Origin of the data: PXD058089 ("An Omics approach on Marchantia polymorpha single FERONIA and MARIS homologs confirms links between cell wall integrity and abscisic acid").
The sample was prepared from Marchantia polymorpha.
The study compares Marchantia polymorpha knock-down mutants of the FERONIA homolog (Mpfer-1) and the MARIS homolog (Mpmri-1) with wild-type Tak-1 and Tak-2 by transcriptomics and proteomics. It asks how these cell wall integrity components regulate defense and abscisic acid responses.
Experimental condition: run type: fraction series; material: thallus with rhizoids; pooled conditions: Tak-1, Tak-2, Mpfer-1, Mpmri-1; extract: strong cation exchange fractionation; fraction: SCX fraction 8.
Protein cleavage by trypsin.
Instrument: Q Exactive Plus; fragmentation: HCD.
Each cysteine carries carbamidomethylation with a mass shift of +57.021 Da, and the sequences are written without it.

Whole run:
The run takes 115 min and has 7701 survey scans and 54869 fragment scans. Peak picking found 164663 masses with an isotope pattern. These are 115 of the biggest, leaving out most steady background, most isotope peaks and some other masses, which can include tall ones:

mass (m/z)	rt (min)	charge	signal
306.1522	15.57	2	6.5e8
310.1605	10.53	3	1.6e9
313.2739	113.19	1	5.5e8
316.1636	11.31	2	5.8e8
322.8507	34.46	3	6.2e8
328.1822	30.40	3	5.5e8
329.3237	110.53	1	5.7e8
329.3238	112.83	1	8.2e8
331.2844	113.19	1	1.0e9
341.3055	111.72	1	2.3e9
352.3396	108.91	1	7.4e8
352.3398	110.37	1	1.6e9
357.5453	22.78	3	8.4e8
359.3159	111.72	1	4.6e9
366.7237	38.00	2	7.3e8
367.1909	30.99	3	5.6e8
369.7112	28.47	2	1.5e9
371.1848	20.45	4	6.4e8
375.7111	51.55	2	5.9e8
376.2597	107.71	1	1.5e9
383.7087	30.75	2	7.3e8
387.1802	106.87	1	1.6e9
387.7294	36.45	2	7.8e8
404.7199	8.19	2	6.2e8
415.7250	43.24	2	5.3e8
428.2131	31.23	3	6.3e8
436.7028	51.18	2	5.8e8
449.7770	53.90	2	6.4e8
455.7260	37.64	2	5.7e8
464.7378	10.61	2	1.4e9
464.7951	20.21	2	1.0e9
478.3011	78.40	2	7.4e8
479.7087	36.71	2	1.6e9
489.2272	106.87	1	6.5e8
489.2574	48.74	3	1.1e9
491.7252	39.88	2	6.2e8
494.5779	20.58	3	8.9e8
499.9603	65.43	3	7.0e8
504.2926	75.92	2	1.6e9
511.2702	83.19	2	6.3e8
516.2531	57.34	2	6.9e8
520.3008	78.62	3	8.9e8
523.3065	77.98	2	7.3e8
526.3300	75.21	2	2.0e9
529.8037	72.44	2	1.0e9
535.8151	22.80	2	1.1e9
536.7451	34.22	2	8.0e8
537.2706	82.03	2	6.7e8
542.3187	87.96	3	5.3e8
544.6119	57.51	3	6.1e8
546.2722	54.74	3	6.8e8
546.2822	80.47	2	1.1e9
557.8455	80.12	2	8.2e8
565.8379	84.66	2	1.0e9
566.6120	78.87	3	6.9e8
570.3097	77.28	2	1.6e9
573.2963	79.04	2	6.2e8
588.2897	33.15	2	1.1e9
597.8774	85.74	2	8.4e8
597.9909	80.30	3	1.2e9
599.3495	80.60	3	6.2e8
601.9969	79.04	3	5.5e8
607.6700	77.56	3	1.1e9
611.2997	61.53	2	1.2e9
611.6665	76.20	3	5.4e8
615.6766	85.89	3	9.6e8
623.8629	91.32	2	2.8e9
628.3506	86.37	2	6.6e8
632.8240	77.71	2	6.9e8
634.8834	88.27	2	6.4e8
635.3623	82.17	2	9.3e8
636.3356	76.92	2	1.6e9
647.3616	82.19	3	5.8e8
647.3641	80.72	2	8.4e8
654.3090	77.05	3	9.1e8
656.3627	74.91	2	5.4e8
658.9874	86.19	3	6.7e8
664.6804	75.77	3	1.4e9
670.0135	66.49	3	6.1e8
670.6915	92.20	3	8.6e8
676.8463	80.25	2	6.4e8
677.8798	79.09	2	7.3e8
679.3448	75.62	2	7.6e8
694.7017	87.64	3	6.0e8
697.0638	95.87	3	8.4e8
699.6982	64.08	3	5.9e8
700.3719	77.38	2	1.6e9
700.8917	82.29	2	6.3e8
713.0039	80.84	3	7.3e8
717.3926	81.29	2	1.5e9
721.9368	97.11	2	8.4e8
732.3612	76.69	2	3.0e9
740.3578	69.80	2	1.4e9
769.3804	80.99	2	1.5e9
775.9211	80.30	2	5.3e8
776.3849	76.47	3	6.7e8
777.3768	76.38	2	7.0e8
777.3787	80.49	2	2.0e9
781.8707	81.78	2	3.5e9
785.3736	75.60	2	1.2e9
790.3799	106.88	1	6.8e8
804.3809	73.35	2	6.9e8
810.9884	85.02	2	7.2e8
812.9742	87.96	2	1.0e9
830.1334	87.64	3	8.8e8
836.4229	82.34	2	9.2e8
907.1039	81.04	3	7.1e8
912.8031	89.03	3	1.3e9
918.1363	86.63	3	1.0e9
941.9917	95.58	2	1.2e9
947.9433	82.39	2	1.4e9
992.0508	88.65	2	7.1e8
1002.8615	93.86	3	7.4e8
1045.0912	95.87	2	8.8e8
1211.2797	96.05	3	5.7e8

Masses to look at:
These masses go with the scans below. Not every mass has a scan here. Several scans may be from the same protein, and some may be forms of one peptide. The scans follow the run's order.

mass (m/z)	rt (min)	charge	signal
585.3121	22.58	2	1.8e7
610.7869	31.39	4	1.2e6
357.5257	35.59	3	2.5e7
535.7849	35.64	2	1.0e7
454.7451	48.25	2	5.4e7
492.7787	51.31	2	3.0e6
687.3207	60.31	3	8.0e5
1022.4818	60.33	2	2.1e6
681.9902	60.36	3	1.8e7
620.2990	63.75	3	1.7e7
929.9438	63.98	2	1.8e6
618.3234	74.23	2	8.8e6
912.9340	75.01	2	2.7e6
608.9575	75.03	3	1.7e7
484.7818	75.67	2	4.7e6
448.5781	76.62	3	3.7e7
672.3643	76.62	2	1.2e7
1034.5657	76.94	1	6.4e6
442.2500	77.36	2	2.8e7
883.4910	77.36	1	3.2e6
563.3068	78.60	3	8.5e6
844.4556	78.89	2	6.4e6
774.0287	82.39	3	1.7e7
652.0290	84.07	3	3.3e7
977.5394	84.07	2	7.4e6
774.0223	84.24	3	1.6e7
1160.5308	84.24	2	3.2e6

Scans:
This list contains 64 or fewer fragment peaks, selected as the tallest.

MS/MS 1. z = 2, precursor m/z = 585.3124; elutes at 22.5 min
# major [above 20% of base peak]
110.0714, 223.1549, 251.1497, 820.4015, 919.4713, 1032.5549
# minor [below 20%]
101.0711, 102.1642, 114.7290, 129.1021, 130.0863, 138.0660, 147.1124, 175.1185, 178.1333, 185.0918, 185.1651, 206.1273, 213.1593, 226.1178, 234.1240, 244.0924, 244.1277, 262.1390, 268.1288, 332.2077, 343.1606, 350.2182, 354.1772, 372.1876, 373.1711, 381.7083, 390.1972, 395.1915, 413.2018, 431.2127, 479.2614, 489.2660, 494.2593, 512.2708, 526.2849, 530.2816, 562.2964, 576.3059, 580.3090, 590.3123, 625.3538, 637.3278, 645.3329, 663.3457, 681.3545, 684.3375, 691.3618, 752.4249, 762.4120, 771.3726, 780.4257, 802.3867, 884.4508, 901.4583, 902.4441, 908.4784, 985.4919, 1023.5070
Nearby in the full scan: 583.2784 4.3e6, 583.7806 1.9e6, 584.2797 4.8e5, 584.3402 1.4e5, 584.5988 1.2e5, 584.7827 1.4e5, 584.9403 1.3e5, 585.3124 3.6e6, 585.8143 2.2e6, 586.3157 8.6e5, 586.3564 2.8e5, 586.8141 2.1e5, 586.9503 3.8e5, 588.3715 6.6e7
Top candidate: HLVETTVQDK
Certainty: 0.99
Peak identities:
| m/z | ion |
|---|---|
| 101.07 | imm. Q |
| 110.07 | imm. H |
| 129.10 | y(1)-H2O |
| 130.09 | y(1)-NH3 |
| 147.11 | y(1) |
| 185.17 | int(LV-CO) |
| 213.16 | int(LV) |
| 223.15 | a(2) |
| 244.09 | int(QD) |
| 244.13 | y(2)-H2O |
| 251.15 | b(2) |
| 262.14 | y(2) |
| 332.21 | b(3)-H2O |
| 343.16 | int(VQD) |
| 350.22 | b(3) |
| 372.19 | y(3)-H2O |
| 373.17 | y(3)-NH3 |
| 381.71 | b(7)-H2O++ |
| 390.20 | y(3) |
| 431.21 | int(VETT) |
| 479.26 | b(4) |
| 489.27 | y(4) |
| 562.30 | b(5)-H2O |
| 576.31 | prec-H2O++ |
| 580.31 | b(5) |
| 590.31 | y(5) |
| 663.35 | b(6)-H2O |
| 681.35 | b(6) |
| 691.36 | y(6) |
| 752.42 | a(7) |
| 762.41 | b(7)-H2O |
| 780.43 | b(7) |
| 802.39 | y(7)-H2O |
| 820.40 | y(7) |
| 901.46 | y(8)-H2O |
| 902.44 | y(8)-NH3 |
| 908.48 | b(8) |
| 919.47 | y(8) |
| 1023.51 | b(9) |
| 1032.55 | y(9) |

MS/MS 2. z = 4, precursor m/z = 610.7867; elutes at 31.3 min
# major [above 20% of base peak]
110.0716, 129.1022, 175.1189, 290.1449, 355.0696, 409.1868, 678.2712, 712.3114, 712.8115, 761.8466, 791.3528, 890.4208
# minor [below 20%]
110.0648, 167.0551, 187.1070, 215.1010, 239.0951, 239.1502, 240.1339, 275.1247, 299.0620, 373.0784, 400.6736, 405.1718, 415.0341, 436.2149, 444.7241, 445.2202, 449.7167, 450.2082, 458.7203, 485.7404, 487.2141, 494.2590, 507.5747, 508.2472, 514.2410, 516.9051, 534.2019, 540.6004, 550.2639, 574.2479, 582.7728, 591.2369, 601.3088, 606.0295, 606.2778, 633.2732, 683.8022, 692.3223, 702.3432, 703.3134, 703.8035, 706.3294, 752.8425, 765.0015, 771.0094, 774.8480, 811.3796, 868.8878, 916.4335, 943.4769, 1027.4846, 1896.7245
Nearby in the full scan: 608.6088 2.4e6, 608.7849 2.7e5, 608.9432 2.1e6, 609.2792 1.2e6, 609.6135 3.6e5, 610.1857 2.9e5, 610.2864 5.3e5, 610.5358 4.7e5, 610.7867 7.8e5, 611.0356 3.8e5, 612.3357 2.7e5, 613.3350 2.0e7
Top candidate: no confident match

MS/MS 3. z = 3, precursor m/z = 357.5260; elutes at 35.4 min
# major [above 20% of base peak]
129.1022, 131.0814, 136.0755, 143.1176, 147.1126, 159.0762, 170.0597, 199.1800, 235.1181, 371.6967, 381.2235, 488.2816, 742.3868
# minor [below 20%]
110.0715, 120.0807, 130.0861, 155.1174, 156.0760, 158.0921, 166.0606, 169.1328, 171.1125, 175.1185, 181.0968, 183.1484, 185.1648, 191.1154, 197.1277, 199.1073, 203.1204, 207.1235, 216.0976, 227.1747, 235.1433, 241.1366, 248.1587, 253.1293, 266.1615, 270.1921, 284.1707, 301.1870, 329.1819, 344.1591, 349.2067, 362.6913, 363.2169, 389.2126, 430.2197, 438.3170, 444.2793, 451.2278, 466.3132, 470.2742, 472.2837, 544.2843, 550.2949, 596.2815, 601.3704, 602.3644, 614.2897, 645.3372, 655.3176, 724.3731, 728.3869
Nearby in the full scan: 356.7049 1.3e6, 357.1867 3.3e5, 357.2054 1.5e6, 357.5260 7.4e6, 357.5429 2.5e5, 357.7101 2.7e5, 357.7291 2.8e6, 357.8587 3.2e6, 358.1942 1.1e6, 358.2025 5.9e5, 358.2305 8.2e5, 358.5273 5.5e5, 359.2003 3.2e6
Top candidate: SAGLPTYPHK
Certainty: 0.99
Peak identities:
| m/z | ion |
|---|---|
| 110.07 | imm. H |
| 129.10 | y(1)-H2O |
| 130.09 | y(1)-NH3 |
| 131.08 | a(2) |
| 136.08 | imm. Y |
| 143.12 | int(GL-CO) |
| 147.11 | y(1) |
| 159.08 | b(2) |
| 171.11 | int(GL) |
| 181.10 | int(PT-H2O) |
| 191.12 | y(3)++ |
| 199.11 | int(PT) |
| 207.12 | int(PH-CO) |
| 216.10 | b(3) |
| 235.12 | int(PH) |
| 266.16 | y(2)-H2O |
| 284.17 | y(2) |
| 301.19 | a(4) |
| 329.18 | b(4) |
| 362.69 | y(6)-H2O++ |
| 371.70 | y(6)++ |
| 381.22 | y(3) |
| 544.28 | y(4) |
| 596.28 | int(PTYPH) |
| 645.34 | y(5) |
| 724.37 | y(6)-H2O |
| 742.39 | y(6) |

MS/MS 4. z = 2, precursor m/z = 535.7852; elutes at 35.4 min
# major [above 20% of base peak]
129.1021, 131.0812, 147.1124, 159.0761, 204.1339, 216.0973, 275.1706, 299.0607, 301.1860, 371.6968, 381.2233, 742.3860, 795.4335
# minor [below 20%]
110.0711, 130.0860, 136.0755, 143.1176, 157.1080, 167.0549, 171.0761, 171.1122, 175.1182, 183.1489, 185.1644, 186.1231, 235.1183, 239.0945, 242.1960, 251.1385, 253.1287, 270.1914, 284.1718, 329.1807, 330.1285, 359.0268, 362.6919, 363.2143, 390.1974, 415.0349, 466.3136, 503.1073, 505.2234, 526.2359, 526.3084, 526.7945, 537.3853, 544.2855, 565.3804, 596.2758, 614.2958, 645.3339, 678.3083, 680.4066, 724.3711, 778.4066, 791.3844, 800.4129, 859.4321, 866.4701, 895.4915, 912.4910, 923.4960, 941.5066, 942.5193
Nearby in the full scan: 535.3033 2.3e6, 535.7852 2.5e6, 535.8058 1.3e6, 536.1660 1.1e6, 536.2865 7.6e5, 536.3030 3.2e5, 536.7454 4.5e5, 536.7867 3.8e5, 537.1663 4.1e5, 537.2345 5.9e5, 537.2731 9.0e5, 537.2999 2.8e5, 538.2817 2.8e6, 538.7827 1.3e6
The same neutral mass as scan 3, at another charge and at about the same time. Recurring here: that scan's b(4), y(1), y(2), y(3), y(4), y(5), y(6) and y(6)++.
Top candidate: SAGLPTYPHK
Certainty: 0.99
Peak identities:
| m/z | ion |
|---|---|
| 110.07 | imm. H |
| 129.10 | y(1)-H2O |
| 130.09 | y(1)-NH3 |
| 131.08 | a(2) |
| 136.08 | imm. Y |
| 143.12 | int(GL-CO) |
| 147.11 | y(1) |
| 159.08 | b(2) |
| 171.11 | int(GL) |
| 216.10 | b(3) |
| 235.12 | int(PH) |
| 284.17 | y(2) |
| 301.19 | a(4) |
| 329.18 | b(4) |
| 362.69 | y(6)-H2O++ |
| 363.21 | y(3)-H2O |
| 371.70 | y(6)++ |
| 381.22 | y(3) |
| 544.29 | y(4) |
| 645.33 | y(5) |
| 724.37 | y(6)-H2O |
| 742.39 | y(6) |
| 912.49 | y(8) |
Probably co-isolated: RLPVVDDAGK, charge 2, m/z 535.30; its peaks: y(2) 204.13, b(2) 270.19, y(3) 275.17, y(4) 390.20, b(4) 466.31, y(5) 505.22, b(5) 565.38, b(6) 680.41, b(7) 795.43, y(8) 800.41, b(8) 866.47, b(9) 923.50

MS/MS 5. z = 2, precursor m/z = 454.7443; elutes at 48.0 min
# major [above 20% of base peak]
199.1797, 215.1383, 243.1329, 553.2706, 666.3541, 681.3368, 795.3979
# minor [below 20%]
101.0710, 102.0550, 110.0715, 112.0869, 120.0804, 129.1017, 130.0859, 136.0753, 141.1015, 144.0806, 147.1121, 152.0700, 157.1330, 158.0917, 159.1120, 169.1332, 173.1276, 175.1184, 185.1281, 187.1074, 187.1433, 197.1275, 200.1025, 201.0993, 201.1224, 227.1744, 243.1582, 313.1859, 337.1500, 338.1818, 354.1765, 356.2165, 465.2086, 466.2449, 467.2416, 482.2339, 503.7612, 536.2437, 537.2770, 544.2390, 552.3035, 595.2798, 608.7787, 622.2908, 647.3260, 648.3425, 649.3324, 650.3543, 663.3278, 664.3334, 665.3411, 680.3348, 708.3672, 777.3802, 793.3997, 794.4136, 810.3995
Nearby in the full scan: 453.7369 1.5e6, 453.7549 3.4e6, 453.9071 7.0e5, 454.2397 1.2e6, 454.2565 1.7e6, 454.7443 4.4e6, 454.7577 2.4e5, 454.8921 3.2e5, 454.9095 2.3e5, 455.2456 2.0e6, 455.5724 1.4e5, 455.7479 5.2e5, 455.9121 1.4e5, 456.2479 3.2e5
Top candidate: unidentified

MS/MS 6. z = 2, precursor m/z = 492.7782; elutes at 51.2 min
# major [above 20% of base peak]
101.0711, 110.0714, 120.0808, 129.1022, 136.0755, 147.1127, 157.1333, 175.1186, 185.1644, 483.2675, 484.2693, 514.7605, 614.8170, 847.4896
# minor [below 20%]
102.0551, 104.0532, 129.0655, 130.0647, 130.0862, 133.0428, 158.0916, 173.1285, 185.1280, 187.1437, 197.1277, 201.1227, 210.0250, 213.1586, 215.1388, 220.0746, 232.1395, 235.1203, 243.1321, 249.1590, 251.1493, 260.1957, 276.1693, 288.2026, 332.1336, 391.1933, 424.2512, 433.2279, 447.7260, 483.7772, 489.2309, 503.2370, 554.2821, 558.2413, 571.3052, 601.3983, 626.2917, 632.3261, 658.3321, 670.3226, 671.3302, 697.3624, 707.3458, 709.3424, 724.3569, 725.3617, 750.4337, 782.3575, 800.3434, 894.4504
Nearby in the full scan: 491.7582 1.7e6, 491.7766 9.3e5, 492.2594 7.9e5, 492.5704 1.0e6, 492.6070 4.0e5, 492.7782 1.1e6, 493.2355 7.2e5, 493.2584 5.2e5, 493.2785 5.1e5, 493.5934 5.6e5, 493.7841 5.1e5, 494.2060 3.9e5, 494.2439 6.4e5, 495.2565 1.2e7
Top candidate: HPDLYVLK
Certainty: 0.99
Peak identities:
| m/z | ion |
|---|---|
| 110.07 | imm. H |
| 129.10 | y(1)-H2O |
| 130.09 | y(1)-NH3 |
| 136.08 | imm. Y |
| 147.11 | y(1) |
| 235.12 | b(2) |
| 260.20 | y(2) |
| 332.13 | b(3)-H2O |
| 424.25 | y(7)++ |
| 483.78 | prec-H2O++ |
| 484.27 | prec-NH3++ |
| 489.23 | int(PDLY) |
| 626.29 | b(5) |
| 697.36 | a(6) |
| 707.35 | b(6)-H2O |
| 725.36 | b(6) |
| 750.43 | y(6) |
| 847.49 | y(7) |

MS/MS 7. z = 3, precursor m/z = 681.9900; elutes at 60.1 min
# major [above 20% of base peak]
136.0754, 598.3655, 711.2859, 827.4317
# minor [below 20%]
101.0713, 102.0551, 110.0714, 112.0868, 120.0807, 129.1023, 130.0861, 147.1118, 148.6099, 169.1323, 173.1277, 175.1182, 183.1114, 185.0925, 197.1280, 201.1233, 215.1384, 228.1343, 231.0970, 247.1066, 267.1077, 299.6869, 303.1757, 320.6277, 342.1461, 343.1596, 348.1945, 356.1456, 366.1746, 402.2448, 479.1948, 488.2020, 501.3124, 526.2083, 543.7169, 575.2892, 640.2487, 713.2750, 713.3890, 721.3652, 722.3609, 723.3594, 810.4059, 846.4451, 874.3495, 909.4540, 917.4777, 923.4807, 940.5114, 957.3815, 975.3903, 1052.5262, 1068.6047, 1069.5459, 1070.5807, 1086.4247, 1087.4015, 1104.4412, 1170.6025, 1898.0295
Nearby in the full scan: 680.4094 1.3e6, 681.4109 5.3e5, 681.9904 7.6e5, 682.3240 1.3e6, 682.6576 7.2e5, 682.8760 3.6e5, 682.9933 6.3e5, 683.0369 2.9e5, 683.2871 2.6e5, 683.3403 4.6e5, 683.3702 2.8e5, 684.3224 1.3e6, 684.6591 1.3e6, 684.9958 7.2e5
Top candidate: HEVCNAYTELNDPVVQR
Certainty: 0.99
Peak identities:
| m/z | ion |
|---|---|
| 101.07 | imm. Q |
| 102.06 | imm. E |
| 110.07 | imm. H |
| 112.09 | imm. R-NH3 |
| 136.08 | imm. Y |
| 169.13 | int(PV-CO) |
| 175.12 | y(1) |
| 197.13 | int(PV) |
| 228.13 | int(LN) |
| 231.10 | int(TE) |
| 267.11 | b(2) |
| 299.69 | y(5)++ |
| 303.18 | y(2) |
| 320.63 | b(5)++ |
| 343.16 | int(LND) |
| 348.19 | y(6)-H2O++ |
| 356.15 | b(6)++ |
| 366.17 | b(3) |
| 402.24 | y(3) |
| 479.19 | b(8)-H2O++ |
| 488.20 | b(8)++ |
| 501.31 | y(4) |
| 526.21 | b(4) |
| 543.72 | b(9)-H2O++ |
| 598.37 | y(5) |
| 640.25 | b(5) |
| 711.29 | b(6) |
| 713.39 | y(6) |
| 810.41 | y(7)-NH3 |
| 827.43 | y(7) |
| 874.35 | b(7) |
| 923.48 | y(8)-NH3 |
| 940.51 | y(8) |
| 957.38 | b(8)-H2O |
| 975.39 | b(8) |
| 1052.53 | y(9)-NH3 |
| 1069.55 | y(9) |
| 1086.42 | b(9)-H2O |
| 1087.40 | b(9)-NH3 |
| 1104.44 | b(9) |
| 1170.60 | y(10) |

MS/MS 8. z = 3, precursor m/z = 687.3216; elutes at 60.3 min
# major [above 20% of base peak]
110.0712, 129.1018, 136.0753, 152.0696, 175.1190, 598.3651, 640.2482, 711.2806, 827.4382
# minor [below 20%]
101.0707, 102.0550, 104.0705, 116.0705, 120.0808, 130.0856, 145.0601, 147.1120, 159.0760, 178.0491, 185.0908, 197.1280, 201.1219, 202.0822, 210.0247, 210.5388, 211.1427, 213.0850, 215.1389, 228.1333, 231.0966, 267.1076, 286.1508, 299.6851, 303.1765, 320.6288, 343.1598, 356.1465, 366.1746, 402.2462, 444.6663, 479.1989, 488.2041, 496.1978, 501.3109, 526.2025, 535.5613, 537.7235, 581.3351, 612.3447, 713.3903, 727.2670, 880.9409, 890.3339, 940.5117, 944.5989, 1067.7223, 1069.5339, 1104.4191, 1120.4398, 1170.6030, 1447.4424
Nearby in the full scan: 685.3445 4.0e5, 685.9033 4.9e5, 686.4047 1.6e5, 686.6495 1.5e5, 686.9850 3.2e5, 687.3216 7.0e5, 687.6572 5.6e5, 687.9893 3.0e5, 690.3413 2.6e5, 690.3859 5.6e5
Top candidate: unknown

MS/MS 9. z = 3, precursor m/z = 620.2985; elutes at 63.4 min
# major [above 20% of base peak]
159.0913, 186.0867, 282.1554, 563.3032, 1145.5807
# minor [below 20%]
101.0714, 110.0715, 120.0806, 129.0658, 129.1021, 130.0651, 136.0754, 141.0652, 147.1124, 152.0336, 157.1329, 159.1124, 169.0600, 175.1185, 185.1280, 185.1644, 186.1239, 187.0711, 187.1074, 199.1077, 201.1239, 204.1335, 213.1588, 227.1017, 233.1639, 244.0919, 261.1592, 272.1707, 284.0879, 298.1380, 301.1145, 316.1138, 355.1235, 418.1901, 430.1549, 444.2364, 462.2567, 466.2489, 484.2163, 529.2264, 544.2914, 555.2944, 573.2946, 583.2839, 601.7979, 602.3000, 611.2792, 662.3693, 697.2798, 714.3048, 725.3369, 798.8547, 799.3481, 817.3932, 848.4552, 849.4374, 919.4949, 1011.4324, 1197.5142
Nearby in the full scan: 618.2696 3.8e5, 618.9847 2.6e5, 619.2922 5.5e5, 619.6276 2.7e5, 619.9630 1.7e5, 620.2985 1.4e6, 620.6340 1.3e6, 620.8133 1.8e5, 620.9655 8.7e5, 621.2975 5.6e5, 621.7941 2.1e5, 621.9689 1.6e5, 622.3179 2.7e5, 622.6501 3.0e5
Top candidate: GQDAENVPEAWVPGHPR
Certainty: 0.99
Peak identities:
| m/z | ion |
|---|---|
| 101.07 | imm. Q |
| 110.07 | imm. H |
| 159.09 | imm. W |
| 169.06 | b(2)-NH3 |
| 175.12 | y(1) |
| 186.09 | b(2) |
| 187.07 | int(DA) |
| 199.11 | int(PE-CO) |
| 227.10 | int(PE) |
| 244.09 | int(QD) |
| 272.17 | y(2) |
| 282.16 | y(5)++ |
| 284.09 | b(3)-NH3 |
| 298.14 | int(PEA) |
| 301.11 | b(3) |
| 316.11 | int(DAE) |
| 355.12 | b(4)-NH3 |
| 430.15 | int(DAEN) |
| 466.25 | y(4) |
| 484.22 | int(PEAW) |
| 563.30 | y(5) |
| 573.29 | y(10)++ |
| 583.28 | int(PEAWV) |
| 662.37 | y(6) |
| 697.28 | b(7)-NH3 |
| 714.30 | b(7) |
| 848.46 | y(7) |
| 919.49 | y(8) |
| 1011.43 | b(10) |
| 1145.58 | y(10) |
| 1197.51 | b(11) |

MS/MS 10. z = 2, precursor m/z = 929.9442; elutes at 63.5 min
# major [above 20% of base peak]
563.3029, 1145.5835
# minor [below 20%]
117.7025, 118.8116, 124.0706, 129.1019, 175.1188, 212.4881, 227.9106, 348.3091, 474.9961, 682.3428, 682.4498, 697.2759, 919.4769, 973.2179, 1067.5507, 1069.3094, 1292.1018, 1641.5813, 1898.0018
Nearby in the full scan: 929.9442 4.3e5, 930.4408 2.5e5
Same neutral mass as scan 9, in a different charge state and at about the same time. Recurring here: scan 9's y(1), y(5), y(8) and y(10).
Top candidate: GQDAENVPEAWVPGHPR
Certainty: 0.90
Peak identities:
| m/z | ion |
|---|---|
| 175.12 | y(1) |
| 563.30 | y(5) |
| 697.28 | b(7)-NH3 |
| 919.48 | y(8) |
| 1145.58 | y(10) |

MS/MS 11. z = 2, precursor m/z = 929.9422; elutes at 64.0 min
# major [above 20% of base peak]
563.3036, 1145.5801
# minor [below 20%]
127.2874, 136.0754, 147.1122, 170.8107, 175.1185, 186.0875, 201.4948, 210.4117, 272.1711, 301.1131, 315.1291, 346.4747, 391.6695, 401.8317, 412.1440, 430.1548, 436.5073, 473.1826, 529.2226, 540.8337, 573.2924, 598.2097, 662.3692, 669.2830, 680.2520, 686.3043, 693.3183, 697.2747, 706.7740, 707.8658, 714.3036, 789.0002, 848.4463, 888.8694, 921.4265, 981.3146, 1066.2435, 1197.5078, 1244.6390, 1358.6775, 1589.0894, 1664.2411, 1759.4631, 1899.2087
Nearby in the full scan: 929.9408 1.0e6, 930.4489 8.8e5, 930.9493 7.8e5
Same neutral mass as scan 9, in a different charge state. Recurring here: scan 9's b(11), y(1), y(2), y(5), y(6), y(7), y(10) and y(10)++.
Top candidate: GQDAENVPEAWVPGHPR
Certainty: 0.90
Other candidates: GQDEANVPEAWVPGHPR (0.10)
Peak identities for the first candidate:
| m/z | ion |
|---|---|
| 175.12 | y(1) |
| 186.09 | b(2) |
| 272.17 | y(2) |
| 301.11 | b(3) |
| 315.13 | int(QDA) |
| 430.15 | int(DAEN) |
| 563.30 | y(5) |
| 573.29 | y(10)++ |
| 598.21 | b(6)-NH3 |
| 662.37 | y(6) |
| 686.30 | a(7) |
| 697.27 | b(7)-NH3 |
| 714.30 | b(7) |
| 848.45 | y(7) |
| 921.43 | prec-NH3++ |
| 1145.58 | y(10) |
| 1197.51 | b(11) |
| 1244.64 | y(11) |
| 1358.68 | y(12) |

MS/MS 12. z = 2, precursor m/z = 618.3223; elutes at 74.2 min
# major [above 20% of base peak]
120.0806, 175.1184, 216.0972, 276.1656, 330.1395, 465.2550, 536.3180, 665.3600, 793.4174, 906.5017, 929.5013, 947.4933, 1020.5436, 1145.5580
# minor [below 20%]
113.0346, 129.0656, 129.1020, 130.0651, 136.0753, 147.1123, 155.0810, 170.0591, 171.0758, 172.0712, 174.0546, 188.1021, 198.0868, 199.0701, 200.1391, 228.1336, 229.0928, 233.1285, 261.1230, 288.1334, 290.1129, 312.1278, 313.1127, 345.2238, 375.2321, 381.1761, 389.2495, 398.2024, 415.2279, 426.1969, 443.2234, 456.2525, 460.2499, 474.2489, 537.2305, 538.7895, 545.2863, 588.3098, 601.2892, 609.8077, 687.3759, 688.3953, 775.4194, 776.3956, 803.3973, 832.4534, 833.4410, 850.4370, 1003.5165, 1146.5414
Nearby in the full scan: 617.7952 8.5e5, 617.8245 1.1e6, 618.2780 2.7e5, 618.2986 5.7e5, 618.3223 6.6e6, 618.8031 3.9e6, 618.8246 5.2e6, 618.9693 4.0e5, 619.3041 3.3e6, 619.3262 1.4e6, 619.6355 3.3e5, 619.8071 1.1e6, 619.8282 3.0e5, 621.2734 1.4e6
Top candidate: TNNLQEFLTR
Certainty: 0.99
Peak identities:
| m/z | ion |
|---|---|
| 120.08 | imm. F |
| 175.12 | y(1) |
| 188.10 | a(2) |
| 198.09 | b(2)-H2O |
| 199.07 | b(2)-NH3 |
| 200.14 | int(NL-CO) |
| 216.10 | b(2) |
| 228.13 | int(NL) |
| 229.09 | int(NN) |
| 276.17 | y(2) |
| 312.13 | b(3)-H2O |
| 313.11 | b(3)-NH3 |
| 330.14 | b(3) |
| 389.25 | y(3) |
| 415.23 | a(4) |
| 426.20 | b(4)-NH3 |
| 443.22 | b(4) |
| 536.32 | y(4) |
| 609.81 | prec-NH3++ |
| 665.36 | y(5) |
| 776.40 | y(6)-NH3 |
| 793.42 | y(6) |
| 906.50 | y(7) |
| 1003.52 | y(8)-NH3 |
| 1020.54 | y(8) |

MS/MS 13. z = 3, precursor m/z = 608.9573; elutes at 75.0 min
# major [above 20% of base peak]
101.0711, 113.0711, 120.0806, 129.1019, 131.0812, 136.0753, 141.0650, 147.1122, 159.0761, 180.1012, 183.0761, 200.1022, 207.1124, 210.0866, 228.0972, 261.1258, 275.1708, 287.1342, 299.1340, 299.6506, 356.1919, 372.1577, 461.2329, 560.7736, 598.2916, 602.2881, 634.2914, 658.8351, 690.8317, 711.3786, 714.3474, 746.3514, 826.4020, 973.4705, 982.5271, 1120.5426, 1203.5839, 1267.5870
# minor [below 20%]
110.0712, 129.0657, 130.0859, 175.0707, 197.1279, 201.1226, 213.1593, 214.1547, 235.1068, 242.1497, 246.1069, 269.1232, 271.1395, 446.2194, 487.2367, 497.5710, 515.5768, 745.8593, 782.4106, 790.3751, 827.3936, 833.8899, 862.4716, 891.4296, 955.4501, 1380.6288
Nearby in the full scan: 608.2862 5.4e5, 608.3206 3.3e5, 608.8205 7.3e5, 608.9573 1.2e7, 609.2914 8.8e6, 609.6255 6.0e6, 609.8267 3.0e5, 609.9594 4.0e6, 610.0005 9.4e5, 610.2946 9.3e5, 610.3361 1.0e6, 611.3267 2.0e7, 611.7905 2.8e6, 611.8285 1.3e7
Top candidate: ASSAQLM(+15.99)FFDLHGEGAK
Certainty: 0.99
Peak identities:
| m/z | ion |
|---|---|
| 101.07 | imm. Q |
| 110.07 | imm. H |
| 120.08 | imm. F |
| 129.07 | int(GA) |
| 129.10 | y(1)-H2O |
| 130.09 | y(1)-NH3 |
| 131.08 | a(2) |
| 141.07 | b(2)-H2O |
| 147.11 | y(1) |
| 159.08 | b(2) |
| 175.07 | int(SS) |
| 200.10 | int(AQ) |
| 201.12 | y(2)-NH3 |
| 214.15 | int(QL-CO) |
| 228.10 | b(3)-H2O |
| 242.15 | int(QL) |
| 246.11 | b(3) |
| 261.13 | int(LM(+15.99)) |
| 269.12 | int(SAQ-H2O) |
| 275.17 | y(3) |
| 287.13 | int(SAQ) |
| 299.13 | b(4)-H2O |
| 299.65 | y(6)++ |
| 356.19 | y(7)++ |
| 461.23 | y(5) |
| 487.24 | y(9)++ |
| 560.77 | y(10)++ |
| 598.29 | y(6) |
| 602.29 | y(11)-CH4SO++ |
| 634.29 | y(11)++ |
| 658.84 | y(12)-CH4SO++ |
| 690.83 | y(12)++ |
| 711.38 | y(7) |
| 745.86 | y(13)-H2O++ |
| 746.35 | y(13)-NH3++ |
| 790.38 | y(14)++ |
| 826.40 | y(8) |
| 833.89 | y(15)++ |
| 955.45 | y(9)-H2O |
| 973.47 | y(9) |
| 1120.54 | y(10) |
| 1267.59 | y(11) |

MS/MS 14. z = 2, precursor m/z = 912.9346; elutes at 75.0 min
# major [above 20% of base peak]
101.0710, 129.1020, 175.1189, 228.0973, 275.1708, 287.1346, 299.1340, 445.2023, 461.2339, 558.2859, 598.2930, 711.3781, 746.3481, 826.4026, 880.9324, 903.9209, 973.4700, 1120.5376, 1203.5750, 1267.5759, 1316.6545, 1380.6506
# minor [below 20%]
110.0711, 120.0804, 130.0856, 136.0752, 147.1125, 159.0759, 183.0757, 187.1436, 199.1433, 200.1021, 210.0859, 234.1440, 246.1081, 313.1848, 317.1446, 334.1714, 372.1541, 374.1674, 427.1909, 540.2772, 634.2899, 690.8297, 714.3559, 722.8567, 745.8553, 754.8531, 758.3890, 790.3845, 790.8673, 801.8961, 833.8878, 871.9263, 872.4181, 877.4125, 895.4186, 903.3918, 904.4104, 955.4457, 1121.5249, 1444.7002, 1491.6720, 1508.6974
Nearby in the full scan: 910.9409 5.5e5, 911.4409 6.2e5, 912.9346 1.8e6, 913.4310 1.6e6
The same neutral mass as scan 13, in a different charge state and at about the same time. Recurring here: scan 13's y(8), y(9), y(10), y(11), y(11)++, y(12)++, y(14)++ and y(15)++.
Top candidate: ASSAQLM(+15.99)FFDLHGEGAK
Certainty: 0.99
Peak identities:
| m/z | ion |
|---|---|
| 101.07 | imm. Q |
| 110.07 | imm. H |
| 120.08 | imm. F |
| 129.10 | y(1)-H2O |
| 130.09 | y(1)-NH3 |
| 147.11 | y(1) |
| 159.08 | b(2) |
| 200.10 | int(AQ) |
| 228.10 | b(3)-H2O |
| 246.11 | b(3) |
| 275.17 | y(3) |
| 287.13 | int(SAQ) |
| 299.13 | b(4)-H2O |
| 313.18 | int(AQL) |
| 317.14 | b(4) |
| 374.17 | int(SSAQ) |
| 427.19 | b(5)-H2O |
| 445.20 | b(5) |
| 461.23 | y(5) |
| 540.28 | b(6)-H2O |
| 558.29 | b(6) |
| 598.29 | y(6) |
| 634.29 | y(11)++ |
| 690.83 | y(12)++ |
| 711.38 | y(7) |
| 745.86 | y(13)-H2O++ |
| 746.35 | y(13)-NH3++ |
| 790.38 | y(14)++ |
| 801.90 | y(15)-CH4SO++ |
| 826.40 | y(8) |
| 833.89 | y(15)++ |
| 877.41 | y(16)++ |
| 880.93 | prec-CH4SO++ |
| 903.92 | prec-H2O++ |
| 904.41 | prec-NH3++ |
| 973.47 | y(9) |
| 1120.54 | y(10) |
| 1203.58 | y(11)-CH4SO |
| 1267.58 | y(11) |
| 1316.65 | y(12)-CH4SO |
| 1380.65 | y(12) |

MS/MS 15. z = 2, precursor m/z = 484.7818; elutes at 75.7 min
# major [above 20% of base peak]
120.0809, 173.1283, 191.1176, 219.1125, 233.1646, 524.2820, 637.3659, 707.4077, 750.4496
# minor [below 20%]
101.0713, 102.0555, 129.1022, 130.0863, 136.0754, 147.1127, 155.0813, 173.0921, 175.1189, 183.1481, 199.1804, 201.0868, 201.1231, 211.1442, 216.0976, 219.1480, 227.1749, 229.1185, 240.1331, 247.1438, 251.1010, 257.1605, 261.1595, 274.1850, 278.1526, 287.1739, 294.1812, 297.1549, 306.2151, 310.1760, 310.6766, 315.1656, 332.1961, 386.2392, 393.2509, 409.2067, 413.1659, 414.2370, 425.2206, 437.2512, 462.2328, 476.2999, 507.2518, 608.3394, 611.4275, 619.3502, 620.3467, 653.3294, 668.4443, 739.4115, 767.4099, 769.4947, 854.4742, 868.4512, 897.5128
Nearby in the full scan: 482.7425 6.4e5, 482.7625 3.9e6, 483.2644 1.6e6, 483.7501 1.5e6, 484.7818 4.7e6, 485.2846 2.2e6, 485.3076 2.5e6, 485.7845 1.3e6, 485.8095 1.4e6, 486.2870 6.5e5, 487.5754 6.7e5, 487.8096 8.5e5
Top candidate: AFIISYVR
Certainty: 0.99
Peak identities:
| m/z | ion |
|---|---|
| 120.08 | imm. F |
| 136.08 | imm. Y |
| 173.13 | int(IS-CO) |
| 175.12 | y(1) |
| 191.12 | a(2) |
| 199.18 | int(II-CO) |
| 201.12 | int(IS) |
| 219.11 | b(2) |
| 227.17 | int(II) |
| 233.16 | int(FI-CO) |
| 251.10 | int(SY) |
| 257.16 | y(2)-NH3 |
| 261.16 | int(FI) |
| 274.19 | y(2) |
| 310.68 | y(5)-NH3++ |
| 332.20 | b(3) |
| 437.25 | y(3) |
| 507.25 | y(4)-NH3 |
| 524.28 | y(4) |
| 619.35 | y(5)-H2O |
| 637.37 | y(5) |
| 750.45 | y(6) |
| 897.51 | y(7) |

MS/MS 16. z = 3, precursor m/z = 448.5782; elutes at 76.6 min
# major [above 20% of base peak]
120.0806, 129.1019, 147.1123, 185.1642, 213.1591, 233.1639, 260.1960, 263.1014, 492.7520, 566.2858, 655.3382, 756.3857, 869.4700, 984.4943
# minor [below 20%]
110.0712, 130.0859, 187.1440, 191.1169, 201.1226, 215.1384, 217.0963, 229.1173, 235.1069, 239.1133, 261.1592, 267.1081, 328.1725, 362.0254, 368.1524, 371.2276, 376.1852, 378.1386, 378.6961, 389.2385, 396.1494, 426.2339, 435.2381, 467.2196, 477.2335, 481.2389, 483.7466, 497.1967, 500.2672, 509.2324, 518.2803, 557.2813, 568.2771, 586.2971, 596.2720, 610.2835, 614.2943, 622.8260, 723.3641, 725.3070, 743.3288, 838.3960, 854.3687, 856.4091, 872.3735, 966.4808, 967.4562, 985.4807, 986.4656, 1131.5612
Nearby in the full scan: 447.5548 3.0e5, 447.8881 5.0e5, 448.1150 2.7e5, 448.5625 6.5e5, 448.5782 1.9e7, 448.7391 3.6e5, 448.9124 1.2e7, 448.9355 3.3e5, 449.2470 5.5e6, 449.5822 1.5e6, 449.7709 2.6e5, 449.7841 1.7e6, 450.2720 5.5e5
Top candidate: VLFDLTHEELK
Certainty: 0.99
Peak identities:
| m/z | ion |
|---|---|
| 110.07 | imm. H |
| 120.08 | imm. F |
| 129.10 | y(1)-H2O |
| 130.09 | y(1)-NH3 |
| 147.11 | y(1) |
| 185.16 | a(2) |
| 187.14 | int(LT-CO) |
| 201.12 | int(DL-CO) |
| 213.16 | b(2) |
| 215.14 | int(LT) |
| 229.12 | int(DL) |
| 233.16 | int(LF-CO) |
| 235.11 | int(FD-CO) |
| 239.11 | int(TH) |
| 260.20 | y(2) |
| 261.16 | int(LF) |
| 263.10 | int(FD) |
| 267.11 | int(HE) |
| 328.17 | y(5)++ |
| 368.15 | int(THE) |
| 371.23 | y(3)-H2O |
| 376.19 | int(LFD) |
| 378.14 | int(HEE-H2O) |
| 378.70 | y(6)++ |
| 389.24 | y(3) |
| 396.15 | int(HEE) |
| 426.23 | y(7)-H2O++ |
| 435.24 | y(7)++ |
| 467.22 | int(DLTH) |
| 477.23 | int(FDLT) |
| 481.24 | int(LTHE) |
| 483.75 | y(8)-H2O++ |
| 492.75 | y(8)++ |
| 497.20 | int(THEE) |
| 500.27 | y(4)-H2O |
| 509.23 | int(HEEL) |
| 518.28 | y(4) |
| 557.28 | y(9)-H2O++ |
| 566.29 | y(9)++ |
| 622.83 | y(10)++ |
| 655.34 | y(5) |
| 756.39 | y(6) |
| 869.47 | y(7) |
| 966.48 | y(8)-H2O |
| 984.49 | y(8) |
| 1131.56 | y(9) |

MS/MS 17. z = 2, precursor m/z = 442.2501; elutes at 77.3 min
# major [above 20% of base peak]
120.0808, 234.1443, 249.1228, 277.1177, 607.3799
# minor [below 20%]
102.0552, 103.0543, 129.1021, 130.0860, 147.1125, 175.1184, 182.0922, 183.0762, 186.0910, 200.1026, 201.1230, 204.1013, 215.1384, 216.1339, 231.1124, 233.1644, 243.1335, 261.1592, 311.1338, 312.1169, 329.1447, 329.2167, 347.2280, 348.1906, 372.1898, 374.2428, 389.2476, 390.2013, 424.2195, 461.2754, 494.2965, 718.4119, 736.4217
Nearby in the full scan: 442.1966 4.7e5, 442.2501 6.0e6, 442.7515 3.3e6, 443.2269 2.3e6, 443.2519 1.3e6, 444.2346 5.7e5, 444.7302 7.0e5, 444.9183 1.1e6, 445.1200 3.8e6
Top candidate: FELFISK
Certainty: 0.99
Peak identities:
| m/z | ion |
|---|---|
| 102.06 | imm. E |
| 120.08 | imm. F |
| 129.10 | y(1)-H2O |
| 130.09 | y(1)-NH3 |
| 147.11 | y(1) |
| 201.12 | int(IS) |
| 215.14 | int(EL-CO) |
| 216.13 | y(2)-H2O |
| 233.16 | int(LF-CO) |
| 234.14 | y(2) |
| 243.13 | int(EL) |
| 249.12 | a(2) |
| 261.16 | int(LF) |
| 277.12 | b(2) |
| 329.22 | y(3)-H2O |
| 347.23 | y(3) |
| 348.19 | int(FIS) |
| 372.19 | b(3)-H2O |
| 374.24 | int(LFI) |
| 390.20 | b(3) |
| 461.28 | int(LFIS) |
| 494.30 | y(4) |
| 607.38 | y(5) |
| 718.41 | y(6)-H2O |
| 736.42 | y(6) |

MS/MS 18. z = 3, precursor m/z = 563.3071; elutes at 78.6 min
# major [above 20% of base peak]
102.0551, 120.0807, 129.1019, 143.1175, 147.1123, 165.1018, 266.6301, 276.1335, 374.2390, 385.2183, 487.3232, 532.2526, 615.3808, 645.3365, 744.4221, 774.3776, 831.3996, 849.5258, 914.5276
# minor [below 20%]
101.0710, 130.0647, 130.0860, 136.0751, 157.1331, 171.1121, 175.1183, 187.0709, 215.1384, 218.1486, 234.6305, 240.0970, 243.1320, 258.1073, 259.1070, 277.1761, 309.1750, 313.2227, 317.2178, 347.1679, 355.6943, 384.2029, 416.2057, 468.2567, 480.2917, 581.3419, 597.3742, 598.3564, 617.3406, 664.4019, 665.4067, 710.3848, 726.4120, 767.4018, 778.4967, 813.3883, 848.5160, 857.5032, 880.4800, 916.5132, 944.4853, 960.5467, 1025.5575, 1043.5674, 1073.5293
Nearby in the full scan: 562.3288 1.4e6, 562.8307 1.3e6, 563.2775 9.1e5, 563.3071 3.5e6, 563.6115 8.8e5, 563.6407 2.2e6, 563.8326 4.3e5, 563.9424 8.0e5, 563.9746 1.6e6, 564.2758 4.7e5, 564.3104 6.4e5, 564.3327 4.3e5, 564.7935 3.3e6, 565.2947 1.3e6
Top candidate: RIDM(+15.99)LEGLEQIGGIK
Certainty: 0.99
Peak identities:
| m/z | ion |
|---|---|
| 101.07 | imm. Q |
| 102.06 | imm. E |
| 129.10 | y(1)-H2O |
| 130.09 | y(1)-NH3 |
| 143.12 | int(GL-CO) |
| 147.11 | y(1) |
| 171.11 | int(GL) |
| 187.07 | int(EG) |
| 215.14 | int(LE-CO) |
| 240.10 | int(EQ-H2O) |
| 243.13 | int(LE) |
| 258.11 | int(EQ) |
| 266.63 | b(4)++ |
| 317.22 | y(3) |
| 374.24 | y(4) |
| 385.22 | b(3) |
| 416.21 | b(7)++ |
| 468.26 | b(4)-CH4SO |
| 487.32 | y(5) |
| 532.25 | b(4) |
| 581.34 | b(5)-CH4SO |
| 598.36 | y(6)-NH3 |
| 615.38 | y(6) |
| 617.34 | a(5) |
| 645.34 | b(5) |
| 710.38 | b(6)-CH4SO |
| 726.41 | y(7)-H2O |
| 744.42 | y(7) |
| 767.40 | b(7)-CH4SO |
| 774.38 | b(6) |
| 813.39 | b(7)-H2O |
| 831.40 | b(7) |
| 857.50 | y(8) |
| 880.48 | b(8)-CH4SO |
| 914.53 | y(9) |
| 944.49 | b(8) |
| 1025.56 | y(10)-H2O |
| 1043.57 | y(10) |
| 1073.53 | b(9) |

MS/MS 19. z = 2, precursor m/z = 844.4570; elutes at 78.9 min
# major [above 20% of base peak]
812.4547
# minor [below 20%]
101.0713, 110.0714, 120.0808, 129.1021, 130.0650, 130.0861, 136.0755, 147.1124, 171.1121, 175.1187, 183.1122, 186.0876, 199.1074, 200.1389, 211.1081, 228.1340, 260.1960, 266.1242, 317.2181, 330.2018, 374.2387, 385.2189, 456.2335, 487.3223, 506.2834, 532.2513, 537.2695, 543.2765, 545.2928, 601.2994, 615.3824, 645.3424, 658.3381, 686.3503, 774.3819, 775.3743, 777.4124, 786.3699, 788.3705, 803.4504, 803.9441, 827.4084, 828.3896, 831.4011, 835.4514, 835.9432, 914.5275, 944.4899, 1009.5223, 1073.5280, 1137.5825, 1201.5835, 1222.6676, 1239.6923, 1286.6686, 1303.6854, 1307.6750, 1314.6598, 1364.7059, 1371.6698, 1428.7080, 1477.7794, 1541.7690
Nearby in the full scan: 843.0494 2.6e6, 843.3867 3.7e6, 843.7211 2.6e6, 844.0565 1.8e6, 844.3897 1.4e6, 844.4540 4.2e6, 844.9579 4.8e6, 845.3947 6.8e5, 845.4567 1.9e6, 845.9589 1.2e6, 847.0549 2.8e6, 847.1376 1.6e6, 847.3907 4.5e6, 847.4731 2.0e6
Same neutral mass as scan 18, in a different charge state and at about the same time. The peaks in common include that scan's b(8), b(9), y(1), y(3), y(4), y(5), y(6) and y(9).
Top candidate: RIDM(+15.99)LEGLEQIGGIK
Certainty: 0.99
Peak identities:
| m/z | ion |
|---|---|
| 101.07 | imm. Q |
| 129.10 | y(1)-H2O |
| 130.09 | y(1)-NH3 |
| 147.11 | y(1) |
| 228.13 | int(IGG) |
| 260.20 | y(2) |
| 317.22 | y(3) |
| 374.24 | y(4) |
| 385.22 | b(3) |
| 487.32 | y(5) |
| 532.25 | b(4) |
| 537.27 | b(9)++ |
| 601.30 | b(10)++ |
| 615.38 | y(6) |
| 645.34 | b(5) |
| 686.35 | b(12)++ |
| 774.38 | b(6) |
| 812.45 | prec-CH4SO++ |
| 831.40 | b(7) |
| 835.45 | prec-H2O++ |
| 835.94 | prec-NH3++ |
| 914.53 | y(9) |
| 944.49 | b(8) |
| 1009.52 | b(9)-CH4SO |
| 1073.53 | b(9) |
| 1137.58 | b(10)-CH4SO |
| 1201.58 | b(10) |
| 1239.69 | y(12)-CH4SO |
| 1286.67 | y(12)-NH3 |
| 1303.69 | y(12) |
| 1314.66 | b(11) |
| 1364.71 | b(13)-CH4SO |
| 1371.67 | b(12) |
| 1428.71 | b(13) |
| 1541.77 | b(14) |

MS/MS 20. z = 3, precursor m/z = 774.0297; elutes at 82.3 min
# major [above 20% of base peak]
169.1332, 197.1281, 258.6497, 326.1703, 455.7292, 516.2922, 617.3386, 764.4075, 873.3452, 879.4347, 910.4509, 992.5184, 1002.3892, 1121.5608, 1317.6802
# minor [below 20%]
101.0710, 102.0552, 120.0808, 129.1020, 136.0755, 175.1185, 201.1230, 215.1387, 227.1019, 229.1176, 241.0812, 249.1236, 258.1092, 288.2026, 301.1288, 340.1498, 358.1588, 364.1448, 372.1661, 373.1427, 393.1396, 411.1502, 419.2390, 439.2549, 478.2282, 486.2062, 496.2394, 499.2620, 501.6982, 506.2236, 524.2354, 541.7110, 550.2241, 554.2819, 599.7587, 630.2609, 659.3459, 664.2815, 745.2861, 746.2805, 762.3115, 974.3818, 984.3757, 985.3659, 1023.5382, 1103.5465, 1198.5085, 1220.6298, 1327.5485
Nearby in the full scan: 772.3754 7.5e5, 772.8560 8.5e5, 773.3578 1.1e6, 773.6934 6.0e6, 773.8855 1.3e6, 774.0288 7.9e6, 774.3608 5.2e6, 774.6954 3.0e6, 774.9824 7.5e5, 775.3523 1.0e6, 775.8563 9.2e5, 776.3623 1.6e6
Top candidate: YHANGSDQEPVELDFTPPFR isolated at M+1
Certainty: 0.99
Peak identities:
| m/z | ion |
|---|---|
| 101.07 | imm. Q |
| 102.06 | imm. E |
| 120.08 | imm. F |
| 136.08 | imm. Y |
| 169.13 | int(PV-CO) |
| 175.12 | y(1) |
| 197.13 | int(PV) |
| 201.12 | int(VE-CO) |
| 227.10 | int(EP) |
| 229.12 | int(VE) |
| 249.12 | int(FT) |
| 258.11 | int(QE) |
| 258.65 | y(4)++ |
| 301.13 | b(2) |
| 326.17 | int(EPV) |
| 340.15 | int(ELD-H2O) |
| 358.16 | int(ELD) |
| 364.14 | b(7)-H2O++ |
| 372.17 | b(3) |
| 419.24 | y(3) |
| 439.25 | int(PVEL) |
| 486.21 | b(4) |
| 499.26 | y(4)-NH3 |
| 501.70 | b(9)++ |
| 516.29 | y(4) |
| 541.71 | b(10)-NH3++ |
| 550.22 | b(10)++ |
| 554.28 | int(PVELD) |
| 599.76 | b(11)++ |
| 617.34 | y(5) |
| 630.26 | b(6) |
| 659.35 | y(11)++ |
| 664.28 | b(12)++ |
| 745.29 | b(7) |
| 764.41 | y(6) |
| 873.35 | b(8) |
| 879.43 | y(7) |
| 984.38 | b(9)-H2O |
| 985.37 | b(9)-NH3 |
| 992.52 | y(8) |
| 1002.39 | b(9) |
| 1103.55 | y(9)-H2O |
| 1121.56 | y(9) |
| 1198.51 | b(11) |
| 1220.63 | y(10) |
| 1317.68 | y(11) |
| 1327.55 | b(12) |

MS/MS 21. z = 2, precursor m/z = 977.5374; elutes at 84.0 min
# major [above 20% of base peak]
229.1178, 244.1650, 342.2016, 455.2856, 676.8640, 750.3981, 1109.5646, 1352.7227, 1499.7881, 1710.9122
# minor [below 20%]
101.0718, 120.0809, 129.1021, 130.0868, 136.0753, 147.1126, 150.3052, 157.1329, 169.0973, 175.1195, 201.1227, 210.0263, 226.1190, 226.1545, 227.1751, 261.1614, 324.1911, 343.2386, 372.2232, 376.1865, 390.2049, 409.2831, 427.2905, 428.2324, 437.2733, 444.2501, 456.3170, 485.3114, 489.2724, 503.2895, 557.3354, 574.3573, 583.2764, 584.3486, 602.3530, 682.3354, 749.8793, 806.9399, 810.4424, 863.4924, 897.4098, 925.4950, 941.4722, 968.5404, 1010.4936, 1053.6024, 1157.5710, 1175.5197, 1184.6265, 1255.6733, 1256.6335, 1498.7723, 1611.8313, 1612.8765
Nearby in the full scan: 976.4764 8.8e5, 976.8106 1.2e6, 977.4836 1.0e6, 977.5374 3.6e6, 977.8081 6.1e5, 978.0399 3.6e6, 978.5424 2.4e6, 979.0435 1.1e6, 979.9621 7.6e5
Top candidate: EVLLFPAMKPQEDIVPK
Certainty: 0.99
Peak identities:
| m/z | ion |
|---|---|
| 101.07 | imm. Q |
| 120.08 | imm. F |
| 129.10 | y(1)-H2O |
| 130.09 | y(1)-NH3 |
| 147.11 | y(1) |
| 169.10 | int(PA) |
| 201.12 | a(2) |
| 226.12 | int(PQ) |
| 226.15 | y(2)-H2O |
| 227.18 | int(LL) |
| 229.12 | b(2) |
| 244.17 | y(2) |
| 261.16 | int(LF) |
| 324.19 | b(3)-H2O |
| 342.20 | b(3) |
| 427.29 | a(4) |
| 428.23 | int(PAMK) |
| 437.27 | b(4)-H2O |
| 455.29 | b(4) |
| 456.32 | y(4) |
| 574.36 | a(5) |
| 584.35 | b(5)-H2O |
| 602.35 | b(5) |
| 676.86 | y(12)++ |
| 682.34 | int(PQEDIV) |
| 749.88 | b(13)++ |
| 750.40 | y(13)++ |
| 806.94 | y(14)++ |
| 925.50 | y(8) |
| 968.54 | prec-H2O++ |
| 1184.63 | y(10) |
| 1255.67 | y(11) |
| 1352.72 | y(12) |
| 1499.79 | y(13) |
| 1611.83 | b(14) |
| 1612.88 | y(14) |
| 1710.91 | b(15) |

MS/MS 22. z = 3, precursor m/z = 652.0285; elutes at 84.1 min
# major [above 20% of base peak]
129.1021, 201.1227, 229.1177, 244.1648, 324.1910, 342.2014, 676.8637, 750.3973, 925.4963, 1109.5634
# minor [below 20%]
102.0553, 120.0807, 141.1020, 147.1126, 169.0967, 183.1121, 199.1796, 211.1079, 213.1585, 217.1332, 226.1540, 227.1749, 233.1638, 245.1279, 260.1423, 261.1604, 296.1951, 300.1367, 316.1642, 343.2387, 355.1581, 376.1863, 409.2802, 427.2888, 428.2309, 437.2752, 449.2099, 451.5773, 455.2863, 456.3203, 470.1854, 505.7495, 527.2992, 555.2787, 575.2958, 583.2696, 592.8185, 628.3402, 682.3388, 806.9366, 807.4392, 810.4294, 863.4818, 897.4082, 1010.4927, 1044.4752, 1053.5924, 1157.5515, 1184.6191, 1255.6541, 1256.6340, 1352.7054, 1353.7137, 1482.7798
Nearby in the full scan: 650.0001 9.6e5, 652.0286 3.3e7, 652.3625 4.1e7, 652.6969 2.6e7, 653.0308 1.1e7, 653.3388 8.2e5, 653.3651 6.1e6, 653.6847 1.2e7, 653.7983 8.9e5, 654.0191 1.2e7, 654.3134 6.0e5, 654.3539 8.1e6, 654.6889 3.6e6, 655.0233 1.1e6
Same neutral mass as scan 21, at another charge and at about the same time. Recurring here: that scan's b(4), y(1), y(2), y(4), y(8), y(12)++, y(13)++ and y(14)++.
Top candidate: EVLLFPAMKPQEDIVPK
Certainty: 0.99
Peak identities:
| m/z | ion |
|---|---|
| 102.06 | a(1) |
| 120.08 | imm. F |
| 129.10 | y(1)-H2O |
| 141.10 | int(PA-CO) |
| 147.11 | y(1) |
| 169.10 | int(PA) |
| 199.18 | int(LL-CO) |
| 201.12 | a(2) |
| 211.11 | b(2)-H2O |
| 213.16 | int(VL) |
| 217.13 | int(FP-CO) |
| 226.15 | y(2)-H2O |
| 227.17 | int(LL) |
| 229.12 | b(2) |
| 233.16 | int(LF-CO) |
| 244.16 | y(2) |
| 245.13 | int(FP) |
| 260.14 | int(MK) |
| 261.16 | int(LF) |
| 300.14 | int(PAM) |
| 316.16 | int(FPA) |
| 324.19 | b(3)-H2O |
| 342.20 | b(3) |
| 355.16 | int(PQE) |
| 427.29 | a(4) |
| 428.23 | int(PAMK) |
| 437.28 | b(4)-H2O |
| 455.29 | b(4) |
| 456.32 | y(4) |
| 470.19 | int(PQED) |
| 527.30 | y(9)++ |
| 583.27 | int(PQEDI) |
| 592.82 | y(10)++ |
| 628.34 | y(11)++ |
| 676.86 | y(12)++ |
| 682.34 | int(PQEDIV) |
| 750.40 | y(13)++ |
| 806.94 | y(14)++ |
| 807.44 | y(14)++ iso1 |
| 810.43 | y(7)-H2O |
| 863.48 | y(15)++ |
| 925.50 | y(8) |
| 1053.59 | y(9) |

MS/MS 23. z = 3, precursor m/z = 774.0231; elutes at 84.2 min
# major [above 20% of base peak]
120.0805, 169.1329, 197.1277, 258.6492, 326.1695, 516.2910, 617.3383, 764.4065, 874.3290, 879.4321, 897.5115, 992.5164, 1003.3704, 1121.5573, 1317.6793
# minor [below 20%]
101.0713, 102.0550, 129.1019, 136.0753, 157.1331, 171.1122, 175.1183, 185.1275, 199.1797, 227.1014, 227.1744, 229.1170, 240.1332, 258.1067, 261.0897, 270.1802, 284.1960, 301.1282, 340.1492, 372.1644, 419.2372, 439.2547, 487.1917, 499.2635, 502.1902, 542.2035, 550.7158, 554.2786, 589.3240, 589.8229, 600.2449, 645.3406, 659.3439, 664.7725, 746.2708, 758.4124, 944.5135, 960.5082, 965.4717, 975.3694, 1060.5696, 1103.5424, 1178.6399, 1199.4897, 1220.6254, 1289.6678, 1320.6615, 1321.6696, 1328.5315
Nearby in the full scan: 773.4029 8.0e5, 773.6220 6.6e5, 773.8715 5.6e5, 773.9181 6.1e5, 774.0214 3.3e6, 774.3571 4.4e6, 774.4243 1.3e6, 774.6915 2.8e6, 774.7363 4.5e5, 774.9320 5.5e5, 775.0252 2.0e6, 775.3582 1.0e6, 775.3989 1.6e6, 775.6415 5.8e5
Top candidate: YHAN(+0.98)GSDQEPVELDFTPPFR
Certainty: 0.98
Peak identities:
| m/z | ion |
|---|---|
| 101.07 | imm. Q |
| 102.06 | imm. E |
| 120.08 | imm. F |
| 136.08 | imm. Y |
| 169.13 | int(PV-CO) |
| 175.12 | y(1) |
| 197.13 | int(PV) |
| 227.10 | int(EP) |
| 229.12 | int(VE) |
| 258.11 | int(QE) |
| 258.65 | y(4)++ |
| 301.13 | b(2) |
| 326.17 | int(EPV) |
| 372.16 | b(3) |
| 419.24 | y(3) |
| 439.25 | int(PVEL) |
| 487.19 | b(4) |
| 499.26 | y(4)-NH3 |
| 502.19 | b(9)++ |
| 516.29 | y(4) |
| 542.20 | b(10)-NH3++ |
| 550.72 | b(10)++ |
| 554.28 | int(PVELD) |
| 600.24 | b(11)++ |
| 617.34 | y(5) |
| 659.34 | y(11)++ |
| 664.77 | b(12)++ |
| 746.27 | b(7) |
| 764.41 | y(6) |
| 874.33 | b(8) |
| 879.43 | y(7) |
| 992.52 | y(8) |
| 1003.37 | b(9) |
| 1103.54 | y(9)-H2O |
| 1121.56 | y(9) |
| 1199.49 | b(11) |
| 1220.63 | y(10) |
| 1317.68 | y(11) |
| 1328.53 | b(12) |

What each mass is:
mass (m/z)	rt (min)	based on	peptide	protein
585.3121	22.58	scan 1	HLVETTVQDK	Putative gamma-glutamylcyclotransferase (A0AAF6AVA9)
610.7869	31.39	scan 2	unassigned	-
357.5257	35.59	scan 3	SAGLPTYPHK	Lysine--tRNA ligase (A0A176W7Y4)
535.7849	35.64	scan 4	SAGLPTYPHK	Lysine--tRNA ligase (A0A176W7Y4)
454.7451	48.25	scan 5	unassigned	-
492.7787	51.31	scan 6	HPDLYVLK	Lysine--tRNA ligase (A0A176W7Y4)
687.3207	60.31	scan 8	unassigned	-
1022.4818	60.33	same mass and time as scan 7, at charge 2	HEVCNAYTELNDPVVQR	Lysine--tRNA ligase (A0A176W7Y4)
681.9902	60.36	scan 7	HEVCNAYTELNDPVVQR	Lysine--tRNA ligase (A0A176W7Y4)
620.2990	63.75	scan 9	GQDAENVPEAWVPGHPR	Lysine--tRNA ligase (A0A176W7Y4)
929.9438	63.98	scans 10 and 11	GQDAENVPEAWVPGHPR	Lysine--tRNA ligase (A0A176W7Y4)
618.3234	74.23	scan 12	TNNLQEFLTR	Putative gamma-glutamylcyclotransferase (A0AAF6AVA9)
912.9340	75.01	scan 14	ASSAQLM(+15.99)FFDLHGEGAK	Lysine--tRNA ligase (A0A176W7Y4)
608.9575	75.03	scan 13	ASSAQLM(+15.99)FFDLHGEGAK	Lysine--tRNA ligase (A0A176W7Y4)
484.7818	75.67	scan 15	AFIISYVR	Lysine--tRNA ligase (A0A176W7Y4)
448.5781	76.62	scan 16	VLFDLTHEELK	Putative gamma-glutamylcyclotransferase (A0AAF6AVA9)
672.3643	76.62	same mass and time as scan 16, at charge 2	VLFDLTHEELK	Putative gamma-glutamylcyclotransferase (A0AAF6AVA9)
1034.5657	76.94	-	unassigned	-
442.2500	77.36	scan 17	FELFISK	Lysine--tRNA ligase (A0A176W7Y4)
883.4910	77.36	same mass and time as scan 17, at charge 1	FELFISK	Lysine--tRNA ligase (A0A176W7Y4)
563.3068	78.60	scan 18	RIDM(+15.99)LEGLEQIGGIK	Lysine--tRNA ligase (A0A176W7Y4)
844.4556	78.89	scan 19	RIDM(+15.99)LEGLEQIGGIK	Lysine--tRNA ligase (A0A176W7Y4)
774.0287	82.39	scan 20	YHANGSDQEPVELDFTPPFR isolated at M+1	Lysine--tRNA ligase (A0A176W7Y4)
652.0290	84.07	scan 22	EVLLFPAMKPQEDIVPK	Lysine--tRNA ligase (A0A176W7Y4)
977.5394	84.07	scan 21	EVLLFPAMKPQEDIVPK	Lysine--tRNA ligase (A0A176W7Y4)
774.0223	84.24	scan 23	YHAN(+0.98)GSDQEPVELDFTPPFR	Lysine--tRNA ligase (A0A176W7Y4)
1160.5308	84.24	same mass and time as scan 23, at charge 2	YHAN(+0.98)GSDQEPVELDFTPPFR	Lysine--tRNA ligase (A0A176W7Y4)

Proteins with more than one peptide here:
- Scans 1, 12 and 16: 3 peptides of Putative gamma-glutamylcyclotransferase (Mp_1g28640, A0AAF6AVA9). These scans cover residues 68-78, 91-100 and 139-148 of its 159 residues.
- Scans 3, 4, 6, 7, 9, 10, 11, 13, 14, 15, 17, 18, 19, 20, 21, 22 and 23: 10 peptides of Lysine--tRNA ligase (AXG93_1862s1350, A0A176W7Y4). These scans cover residues 97-106, 145-161, 237-261, 288-295, 413-447, 524-547 and 604-620 of its 626 residues.